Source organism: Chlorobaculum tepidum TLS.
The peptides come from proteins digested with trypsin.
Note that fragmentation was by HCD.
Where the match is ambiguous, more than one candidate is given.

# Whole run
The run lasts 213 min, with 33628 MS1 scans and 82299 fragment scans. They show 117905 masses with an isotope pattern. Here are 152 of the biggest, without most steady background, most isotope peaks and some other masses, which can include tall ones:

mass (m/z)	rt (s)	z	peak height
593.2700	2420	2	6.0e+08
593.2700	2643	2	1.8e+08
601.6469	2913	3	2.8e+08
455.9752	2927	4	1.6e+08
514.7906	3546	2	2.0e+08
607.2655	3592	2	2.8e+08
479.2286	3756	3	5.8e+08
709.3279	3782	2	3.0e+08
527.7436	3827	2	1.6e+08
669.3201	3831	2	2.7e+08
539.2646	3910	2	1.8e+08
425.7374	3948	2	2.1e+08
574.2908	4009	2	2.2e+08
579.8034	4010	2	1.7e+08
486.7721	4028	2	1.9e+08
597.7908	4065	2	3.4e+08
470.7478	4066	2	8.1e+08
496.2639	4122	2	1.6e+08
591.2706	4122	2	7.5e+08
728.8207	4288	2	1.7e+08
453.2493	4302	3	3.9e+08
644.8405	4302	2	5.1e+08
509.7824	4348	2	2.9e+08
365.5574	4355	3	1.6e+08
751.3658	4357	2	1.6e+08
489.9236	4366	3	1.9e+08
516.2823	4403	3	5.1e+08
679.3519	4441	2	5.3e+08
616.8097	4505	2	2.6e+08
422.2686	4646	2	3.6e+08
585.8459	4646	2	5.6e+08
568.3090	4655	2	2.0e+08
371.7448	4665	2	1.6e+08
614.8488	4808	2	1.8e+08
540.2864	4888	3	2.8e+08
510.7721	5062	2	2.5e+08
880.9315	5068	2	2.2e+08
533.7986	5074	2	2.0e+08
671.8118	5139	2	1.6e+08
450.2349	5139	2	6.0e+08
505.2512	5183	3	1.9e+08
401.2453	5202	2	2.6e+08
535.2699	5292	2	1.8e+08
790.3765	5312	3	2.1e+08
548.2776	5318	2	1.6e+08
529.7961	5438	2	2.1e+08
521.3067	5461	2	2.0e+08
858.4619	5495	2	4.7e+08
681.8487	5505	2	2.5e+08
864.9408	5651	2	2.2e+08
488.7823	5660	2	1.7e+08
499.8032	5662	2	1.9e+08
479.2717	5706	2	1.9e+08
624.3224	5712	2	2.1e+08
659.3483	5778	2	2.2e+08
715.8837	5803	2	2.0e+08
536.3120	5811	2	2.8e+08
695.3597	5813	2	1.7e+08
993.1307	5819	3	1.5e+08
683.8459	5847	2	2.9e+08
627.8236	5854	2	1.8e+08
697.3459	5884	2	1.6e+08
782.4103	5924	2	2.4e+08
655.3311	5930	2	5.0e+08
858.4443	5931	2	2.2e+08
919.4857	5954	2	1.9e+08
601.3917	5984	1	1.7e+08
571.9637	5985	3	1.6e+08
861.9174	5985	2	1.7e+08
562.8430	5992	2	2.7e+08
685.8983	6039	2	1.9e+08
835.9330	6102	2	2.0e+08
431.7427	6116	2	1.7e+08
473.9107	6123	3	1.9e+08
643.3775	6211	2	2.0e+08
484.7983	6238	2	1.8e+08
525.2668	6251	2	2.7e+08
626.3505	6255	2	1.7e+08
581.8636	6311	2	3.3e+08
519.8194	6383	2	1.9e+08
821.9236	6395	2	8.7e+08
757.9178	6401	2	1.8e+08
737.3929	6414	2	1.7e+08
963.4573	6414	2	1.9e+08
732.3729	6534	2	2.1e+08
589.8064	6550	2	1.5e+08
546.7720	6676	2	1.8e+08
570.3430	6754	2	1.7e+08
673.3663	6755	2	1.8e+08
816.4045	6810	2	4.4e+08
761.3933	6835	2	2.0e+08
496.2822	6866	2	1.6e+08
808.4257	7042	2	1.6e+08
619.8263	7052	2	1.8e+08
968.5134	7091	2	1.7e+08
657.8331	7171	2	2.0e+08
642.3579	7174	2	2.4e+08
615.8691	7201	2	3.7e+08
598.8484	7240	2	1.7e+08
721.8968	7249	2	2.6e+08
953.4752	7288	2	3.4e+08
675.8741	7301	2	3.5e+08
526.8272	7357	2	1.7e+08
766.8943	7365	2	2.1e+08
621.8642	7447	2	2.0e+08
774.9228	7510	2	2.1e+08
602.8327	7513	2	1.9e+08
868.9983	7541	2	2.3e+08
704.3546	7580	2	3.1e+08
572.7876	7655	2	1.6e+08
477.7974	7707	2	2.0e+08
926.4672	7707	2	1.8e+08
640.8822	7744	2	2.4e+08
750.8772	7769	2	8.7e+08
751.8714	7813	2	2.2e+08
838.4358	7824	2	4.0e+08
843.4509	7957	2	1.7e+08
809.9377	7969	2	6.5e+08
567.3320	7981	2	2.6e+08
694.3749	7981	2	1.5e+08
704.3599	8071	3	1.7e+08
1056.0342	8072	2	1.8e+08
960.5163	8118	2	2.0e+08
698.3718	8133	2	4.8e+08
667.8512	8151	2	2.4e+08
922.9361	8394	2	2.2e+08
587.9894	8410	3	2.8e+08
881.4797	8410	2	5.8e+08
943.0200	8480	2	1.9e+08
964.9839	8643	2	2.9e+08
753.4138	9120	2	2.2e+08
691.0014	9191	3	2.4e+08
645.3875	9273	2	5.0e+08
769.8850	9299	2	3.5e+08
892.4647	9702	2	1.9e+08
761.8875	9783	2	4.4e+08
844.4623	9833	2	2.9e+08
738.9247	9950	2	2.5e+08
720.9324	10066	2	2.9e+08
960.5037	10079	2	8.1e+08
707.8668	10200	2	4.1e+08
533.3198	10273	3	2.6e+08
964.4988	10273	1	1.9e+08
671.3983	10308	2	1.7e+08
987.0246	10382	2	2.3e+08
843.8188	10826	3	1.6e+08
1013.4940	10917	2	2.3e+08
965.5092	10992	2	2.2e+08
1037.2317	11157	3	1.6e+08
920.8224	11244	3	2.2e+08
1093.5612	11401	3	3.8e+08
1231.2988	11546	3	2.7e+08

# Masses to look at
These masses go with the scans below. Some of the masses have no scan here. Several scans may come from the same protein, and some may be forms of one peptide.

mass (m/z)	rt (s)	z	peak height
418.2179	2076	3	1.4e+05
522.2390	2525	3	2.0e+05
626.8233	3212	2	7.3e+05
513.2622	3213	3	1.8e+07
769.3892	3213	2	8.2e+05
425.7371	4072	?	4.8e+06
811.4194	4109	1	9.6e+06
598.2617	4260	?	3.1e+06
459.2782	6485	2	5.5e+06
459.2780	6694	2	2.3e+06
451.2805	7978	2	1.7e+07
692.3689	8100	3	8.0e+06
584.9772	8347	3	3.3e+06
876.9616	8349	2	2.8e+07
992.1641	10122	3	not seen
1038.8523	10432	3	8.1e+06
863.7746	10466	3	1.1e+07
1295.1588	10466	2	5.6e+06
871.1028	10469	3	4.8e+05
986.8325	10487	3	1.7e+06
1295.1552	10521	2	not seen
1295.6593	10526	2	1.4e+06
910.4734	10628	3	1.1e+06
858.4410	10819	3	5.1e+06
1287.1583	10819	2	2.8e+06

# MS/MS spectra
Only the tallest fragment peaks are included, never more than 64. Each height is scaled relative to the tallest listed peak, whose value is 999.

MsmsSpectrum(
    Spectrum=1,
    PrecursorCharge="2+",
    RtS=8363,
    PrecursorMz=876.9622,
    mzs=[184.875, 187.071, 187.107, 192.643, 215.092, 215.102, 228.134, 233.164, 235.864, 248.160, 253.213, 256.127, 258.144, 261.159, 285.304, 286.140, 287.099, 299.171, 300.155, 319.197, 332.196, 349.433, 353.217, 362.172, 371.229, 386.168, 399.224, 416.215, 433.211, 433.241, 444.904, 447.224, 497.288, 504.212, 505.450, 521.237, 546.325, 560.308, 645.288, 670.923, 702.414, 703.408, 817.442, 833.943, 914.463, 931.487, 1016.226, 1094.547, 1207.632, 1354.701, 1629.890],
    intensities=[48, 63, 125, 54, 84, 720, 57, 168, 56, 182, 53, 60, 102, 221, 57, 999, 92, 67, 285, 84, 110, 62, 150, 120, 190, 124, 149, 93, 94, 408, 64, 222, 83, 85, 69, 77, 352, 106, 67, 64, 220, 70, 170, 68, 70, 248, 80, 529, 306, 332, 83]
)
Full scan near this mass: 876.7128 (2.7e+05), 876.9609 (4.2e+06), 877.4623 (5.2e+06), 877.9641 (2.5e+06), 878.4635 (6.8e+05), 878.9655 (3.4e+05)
Hits:
#1 VDAIFLYNDGVINATK (confidence 0.99)
Protein: DsrE protein (dsrE, Q8KE37)
Peak assignments:
int DA: 187.071
a2: 187.107
b2: 215.102
int IN: 228.134
int IF-CO: 233.164
y2: 248.160
a3: 258.144
int IF: 261.159
b3: 286.140
int NDG: 287.099
int INA: 299.171
int DAI: 300.155
y3: 319.197
int AIF: 332.196
a4: 371.229
int NDGV: 386.168
b4: 399.224
y4-NH3: 416.215
y4: 433.241
int DAIF: 447.224
y5: 546.325
y7: 702.414
y8: 817.442
y9-NH3: 914.463
y9: 931.487
y10: 1094.547
y11: 1207.632
y12: 1354.701

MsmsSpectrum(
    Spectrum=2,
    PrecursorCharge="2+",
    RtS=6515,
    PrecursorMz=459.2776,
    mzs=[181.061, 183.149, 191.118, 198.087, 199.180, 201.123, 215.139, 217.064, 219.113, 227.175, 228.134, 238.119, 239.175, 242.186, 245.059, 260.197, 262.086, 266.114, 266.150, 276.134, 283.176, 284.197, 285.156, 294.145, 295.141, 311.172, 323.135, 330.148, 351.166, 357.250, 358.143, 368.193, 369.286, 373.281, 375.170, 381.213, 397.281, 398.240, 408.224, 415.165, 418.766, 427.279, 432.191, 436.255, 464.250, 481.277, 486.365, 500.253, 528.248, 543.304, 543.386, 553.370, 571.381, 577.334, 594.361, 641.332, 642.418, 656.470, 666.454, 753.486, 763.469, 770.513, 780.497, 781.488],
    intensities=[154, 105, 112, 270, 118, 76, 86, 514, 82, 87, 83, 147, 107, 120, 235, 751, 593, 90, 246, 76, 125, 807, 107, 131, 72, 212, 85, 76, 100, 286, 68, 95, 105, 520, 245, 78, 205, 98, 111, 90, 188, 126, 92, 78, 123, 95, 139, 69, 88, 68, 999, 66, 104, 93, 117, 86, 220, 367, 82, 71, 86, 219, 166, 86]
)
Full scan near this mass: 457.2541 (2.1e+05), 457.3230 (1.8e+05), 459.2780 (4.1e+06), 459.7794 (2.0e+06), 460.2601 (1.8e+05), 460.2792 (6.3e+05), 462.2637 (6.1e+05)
Hits:
#1 M(ox)NIGILLK (confidence 0.99)
Protein: DsrE protein (dsrE, Q8KE37)
Peak assignments:
b2-CH4SO: 198.087
y2-H2O: 242.186
b2-NH3: 245.059
y2: 260.197
b2: 262.086
int IGI: 284.197
int NIG: 285.156
b3-CH4SO: 311.172
b3-NH3: 358.143
b4-CH4SO: 368.193
y3: 373.281
b3: 375.170
int IGIL: 397.281
int NIGI: 398.240
b4-NH3: 415.165
p-CH4SO++: 427.279
b4: 432.191
b5-CH4SO: 481.277
y4: 486.365
b5-NH3: 528.248
y5: 543.386
b6-CH4SO: 594.361
b6-NH3: 641.332
y6: 656.470
y7-NH3: 753.486
y7: 770.513

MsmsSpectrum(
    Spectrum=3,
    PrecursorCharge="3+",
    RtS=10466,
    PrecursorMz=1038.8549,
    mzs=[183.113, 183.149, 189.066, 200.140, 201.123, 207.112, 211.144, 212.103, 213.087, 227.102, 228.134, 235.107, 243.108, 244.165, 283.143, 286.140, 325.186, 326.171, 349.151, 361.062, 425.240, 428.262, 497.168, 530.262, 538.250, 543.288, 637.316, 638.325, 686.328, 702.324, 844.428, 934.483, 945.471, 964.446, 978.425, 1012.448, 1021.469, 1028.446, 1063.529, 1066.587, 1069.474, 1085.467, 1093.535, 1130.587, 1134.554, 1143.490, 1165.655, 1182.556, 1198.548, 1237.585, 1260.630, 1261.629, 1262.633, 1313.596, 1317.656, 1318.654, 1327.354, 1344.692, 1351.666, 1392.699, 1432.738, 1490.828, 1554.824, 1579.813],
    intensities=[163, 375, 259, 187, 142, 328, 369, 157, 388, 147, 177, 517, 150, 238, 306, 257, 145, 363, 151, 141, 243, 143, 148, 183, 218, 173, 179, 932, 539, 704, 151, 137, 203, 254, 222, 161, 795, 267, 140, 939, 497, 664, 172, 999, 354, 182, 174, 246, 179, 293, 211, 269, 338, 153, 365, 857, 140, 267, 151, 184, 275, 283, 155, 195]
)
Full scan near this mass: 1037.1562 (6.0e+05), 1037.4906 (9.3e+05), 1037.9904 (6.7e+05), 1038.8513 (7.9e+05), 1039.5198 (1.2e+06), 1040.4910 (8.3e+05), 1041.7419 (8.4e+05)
Hits: not identified
Several fragments fit a peptide of similar m/z: GDIMLIDDHINLLGANPLIGPNDPEM(ox)GPR [z=3] - b3 286.140, b5 530.262, y6 702.324, y9 1028.446, y10 1085.467, y11 1198.548, b11 1237.585

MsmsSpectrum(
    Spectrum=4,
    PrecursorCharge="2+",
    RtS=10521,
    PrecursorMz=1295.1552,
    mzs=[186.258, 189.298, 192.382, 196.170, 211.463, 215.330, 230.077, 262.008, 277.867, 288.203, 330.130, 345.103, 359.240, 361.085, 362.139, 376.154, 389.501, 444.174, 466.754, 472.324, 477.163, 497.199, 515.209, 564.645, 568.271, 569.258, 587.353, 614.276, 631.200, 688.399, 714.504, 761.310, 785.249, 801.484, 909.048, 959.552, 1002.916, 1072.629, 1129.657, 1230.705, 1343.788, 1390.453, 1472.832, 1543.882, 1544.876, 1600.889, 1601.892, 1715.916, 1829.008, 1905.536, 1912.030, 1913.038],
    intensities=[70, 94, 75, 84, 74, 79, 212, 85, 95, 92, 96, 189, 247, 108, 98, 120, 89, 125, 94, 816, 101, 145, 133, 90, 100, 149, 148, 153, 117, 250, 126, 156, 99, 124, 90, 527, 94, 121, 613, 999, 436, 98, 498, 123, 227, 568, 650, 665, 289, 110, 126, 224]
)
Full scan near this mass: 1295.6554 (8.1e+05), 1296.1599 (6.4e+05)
Hits:
#1 GINDDVM(ox)IDGAEITGLGTLTDIAIR (confidence 0.99)
Protein: DsrE protein (dsrE, Q8KE37)
Peak assignments:
int ND: 230.077
y2: 288.203
int DDV: 330.130
int NDD: 345.103
y3: 359.240
int DVM(ox): 362.139
int M(ox)ID: 376.154
int NDDV: 444.174
y4: 472.324
int DDVM(ox): 477.163
b5-H2O: 497.199
b5: 515.209
y5: 587.353
b6: 614.276
y6: 688.399
b7: 761.310
y7: 801.484
y9: 959.552
y10: 1072.629
y11: 1129.657
y12: 1230.705
y13: 1343.788
y14: 1472.832
y15: 1543.882
y15 isotope: 1544.876
y16: 1600.889
y16 isotope: 1601.892
y17: 1715.916
y18: 1829.008
y19-CH4SO: 1912.030
y19-CH4SO isotope: 1913.038

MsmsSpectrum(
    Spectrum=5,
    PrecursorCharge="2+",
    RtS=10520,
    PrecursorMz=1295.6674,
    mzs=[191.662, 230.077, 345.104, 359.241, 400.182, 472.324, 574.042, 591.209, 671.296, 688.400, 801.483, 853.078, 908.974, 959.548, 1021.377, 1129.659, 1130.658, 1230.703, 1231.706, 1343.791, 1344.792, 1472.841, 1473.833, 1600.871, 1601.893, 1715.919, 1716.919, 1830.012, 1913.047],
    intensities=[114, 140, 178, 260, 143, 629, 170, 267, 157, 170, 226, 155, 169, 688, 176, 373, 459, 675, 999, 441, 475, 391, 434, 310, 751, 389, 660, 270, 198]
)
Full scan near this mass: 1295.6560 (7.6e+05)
Hits:
#1 GINDDVM(ox)IDGAEITGLGTLTDIAIR with an M+1 precursor (confidence 0.90)
Protein: DsrE protein (dsrE, Q8KE37)
Peak assignments:
int ND: 230.077
int NDD: 345.104
y3: 359.241
b4: 400.182
y4: 472.324
y6: 688.400
y7: 801.483
y9: 959.548
y11: 1129.659
y11 isotope: 1130.658
y12: 1230.703
y12 isotope: 1231.706
y13: 1343.791
y13 isotope: 1344.792
y14: 1472.841
y14 isotope: 1473.833
y17: 1715.919
y17 isotope: 1716.919

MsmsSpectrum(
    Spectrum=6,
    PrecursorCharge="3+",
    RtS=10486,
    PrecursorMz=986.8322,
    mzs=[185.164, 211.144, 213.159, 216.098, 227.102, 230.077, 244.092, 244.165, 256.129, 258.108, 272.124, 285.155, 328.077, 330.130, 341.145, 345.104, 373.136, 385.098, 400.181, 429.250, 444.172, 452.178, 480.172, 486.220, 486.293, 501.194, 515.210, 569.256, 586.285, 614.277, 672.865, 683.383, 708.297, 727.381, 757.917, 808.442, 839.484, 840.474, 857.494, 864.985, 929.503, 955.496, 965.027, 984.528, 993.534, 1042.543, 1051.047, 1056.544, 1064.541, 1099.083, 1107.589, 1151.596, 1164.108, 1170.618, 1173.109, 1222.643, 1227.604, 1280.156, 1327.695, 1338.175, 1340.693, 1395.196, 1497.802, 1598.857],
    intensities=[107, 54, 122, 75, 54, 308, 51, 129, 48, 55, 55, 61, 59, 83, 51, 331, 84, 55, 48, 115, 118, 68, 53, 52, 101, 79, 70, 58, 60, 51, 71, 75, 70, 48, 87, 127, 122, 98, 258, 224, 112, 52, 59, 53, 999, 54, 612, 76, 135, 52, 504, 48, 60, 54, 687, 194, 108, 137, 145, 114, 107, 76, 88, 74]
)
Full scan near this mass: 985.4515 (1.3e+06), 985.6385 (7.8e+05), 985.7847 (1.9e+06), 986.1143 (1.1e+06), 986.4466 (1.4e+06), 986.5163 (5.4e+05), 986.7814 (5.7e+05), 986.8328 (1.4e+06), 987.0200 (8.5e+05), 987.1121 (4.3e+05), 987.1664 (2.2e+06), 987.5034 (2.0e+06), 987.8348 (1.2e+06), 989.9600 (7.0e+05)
Hits:
#1 GINDDVMIDGAEITGLGTLTDIAIRNDR (confidence 0.99)
Protein: DsrE protein (dsrE, Q8KE37)
Peak assignments:
int ND: 230.077
int DGA: 244.092
int GAE: 258.108
b3: 285.155
int DDV: 330.130
int NDD: 345.104
int DGAE: 373.136
b4: 400.181
y7++: 429.250
int NDDV: 444.172
b5: 515.210
a6: 586.285
b6: 614.277
y12++: 672.865
y6-NH3: 727.381
y14++: 757.917
y15++: 808.442
y7-H2O: 839.484
y7-NH3: 840.474
y7: 857.494
y16++: 864.985
y17++: 929.503
y8-NH3: 955.496
y18++: 965.027
y19-H2O++: 984.528
y19++: 993.534
y20-NH3++: 1042.543
y20++: 1051.047
y9-NH3: 1056.544
y21-NH3++: 1099.083
y21++: 1107.589
y22-H2O++: 1164.108
y22++: 1173.109
y23++: 1222.643
y24++: 1280.156
y12-NH3: 1327.695
y14-NH3: 1497.802
y15-NH3: 1598.857

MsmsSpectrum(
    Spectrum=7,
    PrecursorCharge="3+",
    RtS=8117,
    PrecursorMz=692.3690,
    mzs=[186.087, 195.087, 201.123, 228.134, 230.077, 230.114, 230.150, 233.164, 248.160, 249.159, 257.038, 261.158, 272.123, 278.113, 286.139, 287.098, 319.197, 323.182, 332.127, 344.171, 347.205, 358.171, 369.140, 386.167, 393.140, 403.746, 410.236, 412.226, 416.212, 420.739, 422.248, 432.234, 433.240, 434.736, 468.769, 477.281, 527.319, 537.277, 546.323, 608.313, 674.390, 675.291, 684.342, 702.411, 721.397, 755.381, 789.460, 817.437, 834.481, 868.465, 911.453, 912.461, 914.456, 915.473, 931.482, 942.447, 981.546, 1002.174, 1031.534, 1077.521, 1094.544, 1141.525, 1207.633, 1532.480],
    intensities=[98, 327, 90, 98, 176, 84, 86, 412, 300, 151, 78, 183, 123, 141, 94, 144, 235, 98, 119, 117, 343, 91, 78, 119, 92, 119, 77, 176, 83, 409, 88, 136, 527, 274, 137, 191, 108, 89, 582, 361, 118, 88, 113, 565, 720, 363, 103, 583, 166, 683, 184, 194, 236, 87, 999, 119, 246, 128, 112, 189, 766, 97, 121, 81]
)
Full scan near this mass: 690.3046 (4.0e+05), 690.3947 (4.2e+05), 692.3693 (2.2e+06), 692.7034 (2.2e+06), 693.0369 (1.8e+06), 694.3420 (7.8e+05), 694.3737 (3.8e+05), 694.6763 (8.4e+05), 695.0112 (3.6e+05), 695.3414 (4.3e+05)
Relative to scan 1, the neutral mass is about 322.18 Da heavier. Recurring here: that scan's y3, y4, y5, y7, y8, y9, y10 and y11. Shifted by that mass: scan 1's b2 to 537.277 (b5 here), b3 to 608.313 (b6 here), b4 to 721.397 (b7 here).
Hits:
#1 GHKVDAIFLYNDGVINATK (confidence 0.99)
Protein: DsrE protein (dsrE, Q8KE37)
Peak assignments:
int NA: 186.087
b2: 195.087
int IN: 228.134
int ND: 230.077
y2-H2O: 230.150
int IF-CO: 233.164
y2: 248.160
int IF: 261.158
int DGV: 272.123
int YN: 278.113
int VDA: 286.139
int NDG: 287.098
y3: 319.197
b3: 323.182
int NDGV: 386.167
int YND: 393.140
y4-NH3: 416.212
b4: 422.248
y4: 433.240
b8++: 434.736
b5: 537.277
y5: 546.323
b6: 608.313
y7: 702.411
b7: 721.397
y8: 817.437
b8: 868.465
y9: 931.482
b9: 981.546
y10-NH3: 1077.521
y10: 1094.544
y11: 1207.633

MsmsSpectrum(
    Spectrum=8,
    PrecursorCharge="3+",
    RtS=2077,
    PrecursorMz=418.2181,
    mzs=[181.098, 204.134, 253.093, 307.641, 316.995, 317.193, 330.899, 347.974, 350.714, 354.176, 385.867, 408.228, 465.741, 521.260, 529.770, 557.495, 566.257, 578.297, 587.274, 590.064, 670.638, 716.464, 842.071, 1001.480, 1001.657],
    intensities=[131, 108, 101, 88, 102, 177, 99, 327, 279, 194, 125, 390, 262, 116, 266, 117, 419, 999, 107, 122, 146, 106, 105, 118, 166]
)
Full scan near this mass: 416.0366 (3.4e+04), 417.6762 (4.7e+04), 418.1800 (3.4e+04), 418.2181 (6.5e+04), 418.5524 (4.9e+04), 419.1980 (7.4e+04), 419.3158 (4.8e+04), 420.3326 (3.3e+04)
Hits:
#1 PPQDDRNIAAR (confidence 0.99)
Protein: DsrE protein (dsrE, Q8KE37)
Peak assignments:
y3: 317.193
y6++: 350.714
y10+++: 385.867
y7++: 408.228
y8++: 465.741
y9-NH3++: 521.260
y9++: 529.770
y10++: 578.297

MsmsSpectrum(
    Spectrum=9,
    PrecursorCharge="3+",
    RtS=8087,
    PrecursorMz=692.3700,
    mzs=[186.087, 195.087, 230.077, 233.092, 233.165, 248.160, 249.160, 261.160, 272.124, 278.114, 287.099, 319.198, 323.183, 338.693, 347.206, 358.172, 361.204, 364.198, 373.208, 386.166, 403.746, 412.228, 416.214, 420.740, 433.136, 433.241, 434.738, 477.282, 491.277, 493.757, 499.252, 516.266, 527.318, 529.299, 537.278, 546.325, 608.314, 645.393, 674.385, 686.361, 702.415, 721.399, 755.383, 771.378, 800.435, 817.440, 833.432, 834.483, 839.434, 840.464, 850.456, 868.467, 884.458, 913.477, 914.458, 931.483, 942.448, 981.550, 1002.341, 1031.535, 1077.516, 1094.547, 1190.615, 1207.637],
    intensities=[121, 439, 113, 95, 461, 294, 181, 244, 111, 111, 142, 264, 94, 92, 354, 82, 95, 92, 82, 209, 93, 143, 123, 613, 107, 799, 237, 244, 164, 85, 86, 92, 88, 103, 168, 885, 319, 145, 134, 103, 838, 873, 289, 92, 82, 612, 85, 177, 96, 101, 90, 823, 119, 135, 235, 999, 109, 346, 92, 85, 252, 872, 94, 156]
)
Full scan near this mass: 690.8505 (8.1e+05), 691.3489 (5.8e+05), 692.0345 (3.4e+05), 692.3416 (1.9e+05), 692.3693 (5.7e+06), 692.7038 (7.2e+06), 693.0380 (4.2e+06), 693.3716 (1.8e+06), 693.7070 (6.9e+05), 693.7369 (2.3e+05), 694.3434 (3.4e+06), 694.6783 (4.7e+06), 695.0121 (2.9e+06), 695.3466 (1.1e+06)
Same precursor as scan 7. The peaks in common include scan 7's y3, y4, y5, y7, y8, y9, y10 and y11.
Hits:
#1 GHKVDAIFLYNDGVINATK (confidence 0.99)
Protein: DsrE protein (dsrE, Q8KE37)
Peak assignments:
int NA: 186.087
b2: 195.087
int ND: 230.077
int IF-CO: 233.165
y2: 248.160
int IF: 261.160
int DGV: 272.124
int YN: 278.114
int NDG: 287.099
y3: 319.198
b3: 323.183
b7++: 361.204
int NDGV: 386.166
y4-NH3: 416.214
y4: 433.241
b8++: 434.738
b9++: 491.277
y5-NH3: 529.299
b5: 537.278
y5: 546.325
b6: 608.314
y6: 645.393
p-H2O+++: 686.361
y7: 702.415
b7: 721.399
y8: 817.440
b8-H2O: 850.456
b8: 868.467
y9-H2O: 913.477
y9: 931.483
b9: 981.550
y10-NH3: 1077.516
y10: 1094.547
y11-NH3: 1190.615
y11: 1207.637

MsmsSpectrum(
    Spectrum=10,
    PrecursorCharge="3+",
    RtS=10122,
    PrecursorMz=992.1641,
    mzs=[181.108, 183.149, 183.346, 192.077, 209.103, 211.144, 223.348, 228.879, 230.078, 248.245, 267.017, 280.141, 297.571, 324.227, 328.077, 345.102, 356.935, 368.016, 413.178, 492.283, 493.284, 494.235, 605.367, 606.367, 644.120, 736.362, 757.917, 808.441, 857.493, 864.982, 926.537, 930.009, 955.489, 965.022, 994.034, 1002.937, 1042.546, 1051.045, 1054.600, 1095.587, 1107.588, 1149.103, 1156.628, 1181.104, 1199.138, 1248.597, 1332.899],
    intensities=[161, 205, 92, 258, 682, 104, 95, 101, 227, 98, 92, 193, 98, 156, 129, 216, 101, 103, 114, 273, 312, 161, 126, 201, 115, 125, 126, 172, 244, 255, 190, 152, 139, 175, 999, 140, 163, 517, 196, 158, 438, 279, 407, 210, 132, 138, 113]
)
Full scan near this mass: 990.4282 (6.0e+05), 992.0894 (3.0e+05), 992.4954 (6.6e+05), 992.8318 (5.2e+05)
Relative to scan 6, this peptide measures about 16.00 Da heavier. The peaks in common include that scan's y7, y14++, y15++, y16++, y18++, y20++ and y21++. Moved by the same mass, divided by the ion's charge: scan 6's y22++ to 1181.104.
Hits:
#1 GINDDVM(ox)IDGAEITGLGTLTDIAIRNDR (confidence 0.90)
Protein: DsrE protein (dsrE, Q8KE37)
Peak assignments:
int NDD: 345.102
y14++: 757.917
y15++: 808.441
y7: 857.493
y16++: 864.982
y8-NH3: 955.489
y18++: 965.022
y20++: 1051.045
y21++: 1107.588
y22-CH4SO++: 1149.103
y22++: 1181.104

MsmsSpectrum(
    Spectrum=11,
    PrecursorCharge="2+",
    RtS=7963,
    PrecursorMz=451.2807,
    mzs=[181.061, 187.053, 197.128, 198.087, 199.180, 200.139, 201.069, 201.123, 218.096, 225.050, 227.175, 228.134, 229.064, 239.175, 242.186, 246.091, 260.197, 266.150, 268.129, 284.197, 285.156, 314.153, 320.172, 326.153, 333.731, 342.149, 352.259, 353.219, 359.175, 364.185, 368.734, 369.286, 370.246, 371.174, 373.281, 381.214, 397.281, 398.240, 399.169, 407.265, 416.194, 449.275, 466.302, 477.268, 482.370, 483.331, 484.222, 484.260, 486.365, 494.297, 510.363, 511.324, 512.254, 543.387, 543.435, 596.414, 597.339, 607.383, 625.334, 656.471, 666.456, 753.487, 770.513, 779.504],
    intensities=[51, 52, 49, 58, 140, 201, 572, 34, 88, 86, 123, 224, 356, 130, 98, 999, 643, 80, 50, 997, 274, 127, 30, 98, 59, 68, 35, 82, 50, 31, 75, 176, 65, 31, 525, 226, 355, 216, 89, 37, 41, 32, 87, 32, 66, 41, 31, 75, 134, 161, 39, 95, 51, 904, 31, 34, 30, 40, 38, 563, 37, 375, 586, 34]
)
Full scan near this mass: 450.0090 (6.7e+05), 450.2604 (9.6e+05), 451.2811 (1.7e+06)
Relative to scan 2, this peptide measures about 15.99 Da lighter. Shared peaks include scan 2's y2, y3, y4, y5, y6 and y7. Shifted by that mass: scan 2's b2 to 246.091, b3 to 359.175, b4 to 416.194.
Hits:
#1 MNIGILLK (confidence 0.99)
Protein: DsrE protein (dsrE, Q8KE37)
Peak assignments:
int IL-CO: 199.180
int NI-CO: 200.139
a2: 218.096
int IL: 227.175
int NI: 228.134
b2-NH3: 229.064
y2-H2O: 242.186
b2: 246.091
y2: 260.197
int IGI: 284.197
int NIG: 285.156
b3-NH3: 342.149
b3: 359.175
y3: 373.281
int IGIL: 397.281
int NIGI: 398.240
b4-NH3: 399.169
b4: 416.194
y4: 486.365
b5-NH3: 512.254
y5: 543.387
b6-NH3: 625.334
y6: 656.471
y7-NH3: 753.487
y7: 770.513

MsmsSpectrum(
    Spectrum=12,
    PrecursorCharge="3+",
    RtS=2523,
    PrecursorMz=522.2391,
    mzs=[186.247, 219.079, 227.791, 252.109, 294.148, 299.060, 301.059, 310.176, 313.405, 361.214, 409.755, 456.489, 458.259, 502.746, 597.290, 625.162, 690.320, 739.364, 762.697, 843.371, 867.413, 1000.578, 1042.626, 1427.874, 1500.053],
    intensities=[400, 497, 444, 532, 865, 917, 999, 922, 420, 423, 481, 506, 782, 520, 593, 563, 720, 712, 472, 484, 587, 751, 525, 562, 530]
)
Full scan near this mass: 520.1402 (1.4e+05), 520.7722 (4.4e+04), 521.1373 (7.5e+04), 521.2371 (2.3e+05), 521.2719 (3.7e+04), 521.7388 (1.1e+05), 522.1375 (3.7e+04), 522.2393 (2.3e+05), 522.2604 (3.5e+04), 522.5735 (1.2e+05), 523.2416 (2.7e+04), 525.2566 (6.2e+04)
Hits:
#1 EGPYNHQAADTAYK (confidence 0.90)
Protein: DsrE protein (dsrE, Q8KE37)
Peak assignments:
y2: 310.176
y9++: 502.746
y5: 597.290
y7: 739.364

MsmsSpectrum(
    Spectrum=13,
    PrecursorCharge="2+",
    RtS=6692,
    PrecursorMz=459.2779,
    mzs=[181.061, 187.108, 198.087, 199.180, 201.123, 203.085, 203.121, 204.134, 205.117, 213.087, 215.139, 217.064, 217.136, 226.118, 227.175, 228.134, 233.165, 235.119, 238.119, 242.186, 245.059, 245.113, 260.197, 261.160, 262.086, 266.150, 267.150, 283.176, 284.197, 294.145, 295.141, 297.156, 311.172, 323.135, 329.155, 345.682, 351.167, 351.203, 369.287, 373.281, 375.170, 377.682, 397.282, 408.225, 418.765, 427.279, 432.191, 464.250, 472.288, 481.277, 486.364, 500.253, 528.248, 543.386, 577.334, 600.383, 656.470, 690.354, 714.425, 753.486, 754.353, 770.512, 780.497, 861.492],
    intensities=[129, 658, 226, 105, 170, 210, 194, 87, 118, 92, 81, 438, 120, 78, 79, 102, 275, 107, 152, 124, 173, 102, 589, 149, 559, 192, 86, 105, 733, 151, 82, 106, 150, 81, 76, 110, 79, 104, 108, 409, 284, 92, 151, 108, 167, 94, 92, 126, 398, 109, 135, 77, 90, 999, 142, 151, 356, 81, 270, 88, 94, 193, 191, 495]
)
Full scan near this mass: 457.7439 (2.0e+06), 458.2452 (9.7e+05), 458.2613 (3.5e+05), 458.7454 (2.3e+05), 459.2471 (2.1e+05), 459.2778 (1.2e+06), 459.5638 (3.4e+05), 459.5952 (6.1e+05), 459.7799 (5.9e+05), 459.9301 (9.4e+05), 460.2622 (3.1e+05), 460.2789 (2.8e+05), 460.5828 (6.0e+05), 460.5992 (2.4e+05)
The same precursor as scan 2, but 3 min later. The peaks in common include that scan's b3, b4, y2, y3, y4, y5, y6 and y7.
Hits:
#1 M(ox)NIGILLK (confidence 0.99)
Protein: DsrE protein (dsrE, Q8KE37)
Peak assignments:
b2-CH4SO: 198.087
y2-H2O: 242.186
b2-NH3: 245.059
y2: 260.197
b2: 262.086
int IGI: 284.197
b3-CH4SO: 311.172
y3: 373.281
b3: 375.170
int IGIL: 397.282
p-CH4SO++: 427.279
b4: 432.191
b5-CH4SO: 481.277
y4: 486.364
b5-NH3: 528.248
y5: 543.386
y6: 656.470
y7-NH3: 753.486
y7: 770.512
Another precursor seems to contribute: TVAMIFNKPSLR [z=3] - b2 201.123, y4 472.288, y5 600.383, y6 714.425, y7 861.492

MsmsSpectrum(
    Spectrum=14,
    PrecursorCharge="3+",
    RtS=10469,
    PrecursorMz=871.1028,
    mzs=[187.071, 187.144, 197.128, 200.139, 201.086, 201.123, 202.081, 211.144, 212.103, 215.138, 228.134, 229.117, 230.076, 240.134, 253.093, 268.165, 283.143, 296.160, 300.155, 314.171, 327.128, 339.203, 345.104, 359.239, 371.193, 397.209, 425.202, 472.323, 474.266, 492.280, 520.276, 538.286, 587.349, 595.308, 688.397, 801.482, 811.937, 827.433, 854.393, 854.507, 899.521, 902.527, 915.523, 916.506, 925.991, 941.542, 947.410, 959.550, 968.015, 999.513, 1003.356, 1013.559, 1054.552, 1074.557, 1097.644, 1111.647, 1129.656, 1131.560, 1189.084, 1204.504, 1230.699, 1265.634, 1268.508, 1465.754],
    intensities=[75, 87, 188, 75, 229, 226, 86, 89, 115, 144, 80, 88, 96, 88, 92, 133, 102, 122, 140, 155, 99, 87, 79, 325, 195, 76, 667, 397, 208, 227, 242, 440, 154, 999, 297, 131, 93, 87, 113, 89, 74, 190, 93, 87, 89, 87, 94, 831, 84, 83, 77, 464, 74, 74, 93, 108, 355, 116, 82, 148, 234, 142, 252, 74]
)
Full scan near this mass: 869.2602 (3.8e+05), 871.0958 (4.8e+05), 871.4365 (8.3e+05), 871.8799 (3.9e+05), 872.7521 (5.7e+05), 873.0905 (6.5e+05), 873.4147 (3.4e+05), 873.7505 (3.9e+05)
Relative to scan 4, the neutral mass is about 21.99 Da heavier. Shared peaks include scan 4's y3, y4, y5, y6, y7, y9, y11 and y12.
Hits:
#1 GINDDVM(ox)IDGAEITGLGTLTDIAIR with a sodium ion in place of a proton (+21.982 Da); the site is not settled (confidence 0.90)
Protein: DsrE protein (dsrE, Q8KE37)
Peak assignments:
int GLG: 228.134
int DIA: 300.155
int NDD: 345.104
y3: 359.239
y4: 472.323
y5: 587.349
y6: 688.397
y7: 801.482
y16++: 811.937
y8: 902.527
y18++: 925.991
y9-H2O: 941.542
y9: 959.550
y19++: 999.513
y11-H2O: 1111.647
y11: 1129.656
b12-CH4SO: 1204.504
y12: 1230.699
b12: 1268.508

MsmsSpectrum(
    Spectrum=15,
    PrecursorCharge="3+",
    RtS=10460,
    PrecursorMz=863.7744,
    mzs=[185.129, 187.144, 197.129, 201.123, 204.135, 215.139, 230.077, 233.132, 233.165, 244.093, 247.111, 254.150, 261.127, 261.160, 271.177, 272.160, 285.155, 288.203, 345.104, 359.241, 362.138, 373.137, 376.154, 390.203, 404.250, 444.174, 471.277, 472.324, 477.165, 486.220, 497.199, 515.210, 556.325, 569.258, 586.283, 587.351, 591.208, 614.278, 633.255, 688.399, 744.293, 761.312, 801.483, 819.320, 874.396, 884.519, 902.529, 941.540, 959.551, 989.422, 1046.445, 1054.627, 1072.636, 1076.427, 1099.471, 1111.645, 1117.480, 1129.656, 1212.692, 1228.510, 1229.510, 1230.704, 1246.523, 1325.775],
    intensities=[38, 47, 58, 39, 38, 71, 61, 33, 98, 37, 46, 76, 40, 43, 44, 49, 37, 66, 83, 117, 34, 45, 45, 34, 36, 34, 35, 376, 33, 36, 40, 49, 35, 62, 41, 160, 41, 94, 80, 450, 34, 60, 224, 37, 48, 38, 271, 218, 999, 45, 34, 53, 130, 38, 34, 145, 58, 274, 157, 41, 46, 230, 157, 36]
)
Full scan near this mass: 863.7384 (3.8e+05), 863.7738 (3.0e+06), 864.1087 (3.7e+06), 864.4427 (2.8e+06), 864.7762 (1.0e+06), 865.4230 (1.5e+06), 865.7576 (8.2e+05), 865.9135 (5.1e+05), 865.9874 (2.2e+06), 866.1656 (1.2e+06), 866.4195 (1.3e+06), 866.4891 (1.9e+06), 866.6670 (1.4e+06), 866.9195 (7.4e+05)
Same neutral mass as scan 4, at another charge. Recurring here: scan 4's y4, y5, y6, y7, y9, y10, y11 and y12.
Hits:
#1 GINDDVM(ox)IDGAEITGLGTLTDIAIR (confidence 0.99)
Protein: DsrE protein (dsrE, Q8KE37)
Peak assignments:
int IA: 185.129
int IT-CO: 187.144
int IT-H2O: 197.129
int IT: 215.139
int ND: 230.077
int M(ox)I-CO: 233.132
int DGA: 244.093
int VM(ox): 247.111
int ITG-H2O: 254.150
int M(ox)I: 261.127
y2-NH3: 271.177
int ITG: 272.160
b3: 285.155
y2: 288.203
int NDD: 345.104
y3: 359.241
int DVM(ox): 362.138
int DGAE: 373.137
int M(ox)ID: 376.154
int NDDV: 444.174
y9-H2O++: 471.277
y4: 472.324
int DDVM(ox): 477.165
b5-H2O: 497.199
b5: 515.210
y11-H2O++: 556.325
a6: 586.283
y5: 587.351
b6: 614.278
y6: 688.399
b7-NH3: 744.293
b7: 761.312
y7: 801.483
b8: 874.396
y8-H2O: 884.519
y8: 902.529
y9-H2O: 941.540
y9: 959.551
b9: 989.422
b10: 1046.445
y10-H2O: 1054.627
y10: 1072.636
b11-H2O: 1099.471
y11-H2O: 1111.645
b11: 1117.480
y11: 1129.656
y12-H2O: 1212.692
b12-H2O: 1228.510
b12-H2O isotope: 1229.510
y12: 1230.704
b12: 1246.523
y13-H2O: 1325.775

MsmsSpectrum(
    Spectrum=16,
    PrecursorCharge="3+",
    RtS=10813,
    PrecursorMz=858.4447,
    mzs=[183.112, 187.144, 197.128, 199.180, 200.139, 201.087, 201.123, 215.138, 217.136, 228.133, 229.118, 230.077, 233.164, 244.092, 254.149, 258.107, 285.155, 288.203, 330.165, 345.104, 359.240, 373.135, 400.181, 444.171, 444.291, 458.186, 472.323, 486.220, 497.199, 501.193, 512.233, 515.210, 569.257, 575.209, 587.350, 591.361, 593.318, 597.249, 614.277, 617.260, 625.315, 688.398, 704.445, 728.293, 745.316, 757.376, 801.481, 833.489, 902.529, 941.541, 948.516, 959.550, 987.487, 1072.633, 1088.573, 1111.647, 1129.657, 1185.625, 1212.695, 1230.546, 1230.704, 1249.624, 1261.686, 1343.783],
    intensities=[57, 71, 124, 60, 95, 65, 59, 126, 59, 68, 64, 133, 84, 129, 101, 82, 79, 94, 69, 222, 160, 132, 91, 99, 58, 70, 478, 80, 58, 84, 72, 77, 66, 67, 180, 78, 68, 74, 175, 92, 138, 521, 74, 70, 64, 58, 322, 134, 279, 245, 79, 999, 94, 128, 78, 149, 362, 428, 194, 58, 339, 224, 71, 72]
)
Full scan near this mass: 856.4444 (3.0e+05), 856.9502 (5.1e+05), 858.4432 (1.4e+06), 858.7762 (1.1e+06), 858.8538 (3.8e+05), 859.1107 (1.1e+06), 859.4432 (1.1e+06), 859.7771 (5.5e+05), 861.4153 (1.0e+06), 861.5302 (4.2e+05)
Relative to scan 4, the neutral mass is about 15.98 Da lighter. Shared peaks include scan 4's y5, y6, y7, y9, y10, y11, y12 and y13. Moved by the same mass: scan 4's b7 to 745.316.
Hits:
#1 GINDDVMIDGAEITGLGTLTDIAIR (confidence 0.99)
Protein: DsrE protein (dsrE, Q8KE37)
Peak assignments:
int IT-CO: 187.144
int IT-H2O: 197.128
int IN-CO: 200.139
int AE: 201.087
int ID-CO: 201.123
int IT: 215.138
int IN: 228.133
int ID: 229.118
int ND: 230.077
int DGA: 244.092
int GAE: 258.107
b3: 285.155
y2: 288.203
int LTD: 330.165
int NDD: 345.104
y3: 359.240
int DGAE: 373.135
b4: 400.181
int NDDV: 444.171
int INDD: 458.186
y4: 472.323
b5-H2O: 497.199
b5: 515.210
y5: 587.350
b6-NH3: 597.249
b6: 614.277
y6: 688.398
b7-NH3: 728.293
b7: 745.316
y7: 801.481
y8: 902.529
y9-H2O: 941.541
y9: 959.550
y10: 1072.633
y11-H2O: 1111.647
y11: 1129.657
y12-H2O: 1212.695
y12: 1230.704
y13: 1343.783
Another precursor seems to contribute: GLDGVQAEELSILPGM(ox)DEIFGLVR [z=3] - y4 444.291, y5 591.361, y6 704.445, y7 833.489, y8 948.516, y11 1249.624

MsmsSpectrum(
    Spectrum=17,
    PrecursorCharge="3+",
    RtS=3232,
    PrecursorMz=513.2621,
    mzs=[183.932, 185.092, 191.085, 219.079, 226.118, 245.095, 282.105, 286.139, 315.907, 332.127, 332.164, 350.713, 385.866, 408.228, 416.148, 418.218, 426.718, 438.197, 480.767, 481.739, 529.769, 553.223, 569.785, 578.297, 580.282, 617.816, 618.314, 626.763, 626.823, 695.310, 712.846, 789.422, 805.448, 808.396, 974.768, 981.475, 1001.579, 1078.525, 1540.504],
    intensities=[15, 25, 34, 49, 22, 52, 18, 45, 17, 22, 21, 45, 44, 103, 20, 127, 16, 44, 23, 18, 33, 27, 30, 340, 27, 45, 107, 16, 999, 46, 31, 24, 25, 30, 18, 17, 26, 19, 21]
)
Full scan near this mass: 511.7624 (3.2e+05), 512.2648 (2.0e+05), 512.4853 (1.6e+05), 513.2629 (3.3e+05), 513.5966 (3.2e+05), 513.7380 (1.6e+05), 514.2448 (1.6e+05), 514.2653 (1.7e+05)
Against scan 8, this peptide measures about 285.13 Da heavier. Shared peaks include that scan's y6++, y7++, y9++ and y10++.
Hits:
#1 LGDPPQDDRNIAAR (confidence 0.90)
Protein: DsrE protein (dsrE, Q8KE37)
Peak assignments:
int PQ: 226.118
b3: 286.139
y6++: 350.713
y7++: 408.228
y11+++: 418.218
int DPPQ: 438.197
y9++: 529.769
int PPQDD: 553.223
y10-NH3++: 569.785
y10++: 578.297
y11-H2O++: 617.816
y11-NH3++: 618.314
y11++: 626.823
y13++: 712.846

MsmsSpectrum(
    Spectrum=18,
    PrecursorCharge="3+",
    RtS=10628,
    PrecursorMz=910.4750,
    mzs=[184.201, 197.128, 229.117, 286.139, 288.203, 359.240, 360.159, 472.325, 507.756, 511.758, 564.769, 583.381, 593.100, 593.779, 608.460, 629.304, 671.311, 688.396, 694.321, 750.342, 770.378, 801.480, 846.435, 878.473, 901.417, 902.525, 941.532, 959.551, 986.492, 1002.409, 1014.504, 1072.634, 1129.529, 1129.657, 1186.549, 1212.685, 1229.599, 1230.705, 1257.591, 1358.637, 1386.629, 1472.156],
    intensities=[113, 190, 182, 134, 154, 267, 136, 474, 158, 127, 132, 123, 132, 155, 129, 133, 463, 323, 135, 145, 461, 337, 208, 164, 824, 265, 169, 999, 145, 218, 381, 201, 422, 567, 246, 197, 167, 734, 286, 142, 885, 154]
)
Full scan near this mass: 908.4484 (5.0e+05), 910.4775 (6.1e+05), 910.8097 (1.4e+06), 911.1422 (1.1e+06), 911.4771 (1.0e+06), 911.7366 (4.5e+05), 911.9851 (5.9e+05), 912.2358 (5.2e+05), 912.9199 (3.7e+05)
Relative to scan 16, the neutral mass is about 156.09 Da heavier. The peaks in common include scan 16's y4, y6, y7, y8, y9, y10, y11 and y12. Shifted by that mass: that scan's b5 to 671.311 (b6 here), b6 to 770.378 (b7 here), b7 to 901.417 (b8 here).
Hits:
#1 RGINDDVMIDGAEITGLGTLTDIAIR (confidence 0.99)
Protein: DsrE protein (dsrE, Q8KE37)
Peak assignments:
int ID: 229.117
int IDG: 286.139
y2: 288.203
y3: 359.240
int MID: 360.159
y4: 472.325
b9++: 507.756
b11++: 593.779
b12++: 629.304
b6: 671.311
y6: 688.396
b7: 770.378
y7: 801.480
b8: 901.417
y8: 902.525
y9-H2O: 941.532
y9: 959.551
b9: 1014.504
y10: 1072.634
b10: 1129.529
y11: 1129.657
b11: 1186.549
y12-H2O: 1212.685
a12: 1229.599
y12: 1230.705
b12: 1257.591
a13: 1358.637
b13: 1386.629

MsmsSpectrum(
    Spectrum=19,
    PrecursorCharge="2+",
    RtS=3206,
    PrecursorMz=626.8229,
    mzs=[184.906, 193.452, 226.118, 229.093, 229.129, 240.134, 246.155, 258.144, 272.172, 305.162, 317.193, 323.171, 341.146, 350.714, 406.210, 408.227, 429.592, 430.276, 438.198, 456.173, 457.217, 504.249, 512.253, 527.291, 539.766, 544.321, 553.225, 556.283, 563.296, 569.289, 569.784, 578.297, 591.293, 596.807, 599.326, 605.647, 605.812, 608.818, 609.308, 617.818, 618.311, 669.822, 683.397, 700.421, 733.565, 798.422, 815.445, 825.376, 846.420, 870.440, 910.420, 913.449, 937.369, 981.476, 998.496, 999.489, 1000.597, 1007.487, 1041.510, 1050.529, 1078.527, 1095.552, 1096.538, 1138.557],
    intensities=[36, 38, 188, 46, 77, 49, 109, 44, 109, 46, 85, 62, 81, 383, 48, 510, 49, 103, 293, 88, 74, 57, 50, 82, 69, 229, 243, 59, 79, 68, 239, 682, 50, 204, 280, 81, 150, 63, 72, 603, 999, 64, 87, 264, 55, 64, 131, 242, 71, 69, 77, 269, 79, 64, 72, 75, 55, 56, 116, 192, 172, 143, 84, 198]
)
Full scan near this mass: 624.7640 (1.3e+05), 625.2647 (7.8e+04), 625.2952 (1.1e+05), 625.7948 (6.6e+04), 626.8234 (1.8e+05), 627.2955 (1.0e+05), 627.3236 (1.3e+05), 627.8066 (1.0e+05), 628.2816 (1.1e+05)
The same neutral mass as scan 8, at another charge, but 19 min later. The peaks in common include scan 8's y3, y6++, y7++ and y10++.
Hits:
#1 PPQDDRNIAAR (confidence 0.99)
Protein: DsrE protein (dsrE, Q8KE37)
Peak assignments:
int PQ: 226.118
y2-NH3: 229.129
y2: 246.155
b3-H2O: 305.162
y3: 317.193
b3: 323.171
int PQD: 341.146
y6++: 350.714
y7++: 408.227
y4: 430.276
b4: 438.198
int PQDD: 456.173
b9++: 504.249
y5-NH3: 527.291
b10++: 539.766
y5: 544.321
b5: 553.225
y10-H2O++: 569.289
y10-NH3++: 569.784
y10++: 578.297
p-H2O++: 617.818
p-NH3++: 618.311
y6-NH3: 683.397
y6: 700.421
y7-NH3: 798.422
y7: 815.445
y8-NH3: 913.449
b9: 1007.487
y9-NH3: 1041.510
a10: 1050.529
b10: 1078.527
y10-NH3: 1138.557

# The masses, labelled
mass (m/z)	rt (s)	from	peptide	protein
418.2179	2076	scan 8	PPQDDRNIAAR	dsrE
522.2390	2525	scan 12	EGPYNHQAADTAYK	dsrE
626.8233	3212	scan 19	PPQDDRNIAAR	dsrE
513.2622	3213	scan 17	LGDPPQDDRNIAAR	dsrE
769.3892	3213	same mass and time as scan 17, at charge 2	LGDPPQDDRNIAAR	dsrE
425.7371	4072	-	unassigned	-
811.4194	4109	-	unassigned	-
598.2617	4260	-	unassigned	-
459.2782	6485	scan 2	M(ox)NIGILLK	dsrE
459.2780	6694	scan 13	M(ox)NIGILLK	dsrE
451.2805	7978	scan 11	MNIGILLK	dsrE
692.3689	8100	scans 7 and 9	GHKVDAIFLYNDGVINATK	dsrE
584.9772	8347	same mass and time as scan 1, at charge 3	VDAIFLYNDGVINATK	dsrE
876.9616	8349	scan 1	VDAIFLYNDGVINATK	dsrE
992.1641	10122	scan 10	GINDDVM(ox)IDGAEITGLGTLTDIAIRNDR	dsrE
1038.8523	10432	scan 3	unassigned	-
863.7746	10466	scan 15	GINDDVM(ox)IDGAEITGLGTLTDIAIR	dsrE
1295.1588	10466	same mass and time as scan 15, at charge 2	GINDDVM(ox)IDGAEITGLGTLTDIAIR	dsrE
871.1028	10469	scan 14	GINDDVM(ox)IDGAEITGLGTLTDIAIR plus a sodium ion in place of a proton (+21.982 Da), site not determined	dsrE
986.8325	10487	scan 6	GINDDVMIDGAEITGLGTLTDIAIRNDR	dsrE
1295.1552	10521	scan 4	GINDDVM(ox)IDGAEITGLGTLTDIAIR	dsrE
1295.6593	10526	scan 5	GINDDVM(ox)IDGAEITGLGTLTDIAIR with an M+1 precursor	dsrE
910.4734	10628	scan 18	RGINDDVMIDGAEITGLGTLTDIAIR	dsrE
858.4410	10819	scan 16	GINDDVMIDGAEITGLGTLTDIAIR	dsrE
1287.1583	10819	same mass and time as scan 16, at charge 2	GINDDVMIDGAEITGLGTLTDIAIR	dsrE

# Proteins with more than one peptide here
- Scans 1, 2, 4, 5, 6, 7, 8, 9, 10, 11, 12, 13, 14, 15, 16, 17, 18 and 19: 9 peptides of DsrE protein (dsrE, Q8KE37). These scans cover residues 1-22, 31-63 and 85-113 of its 119 residues.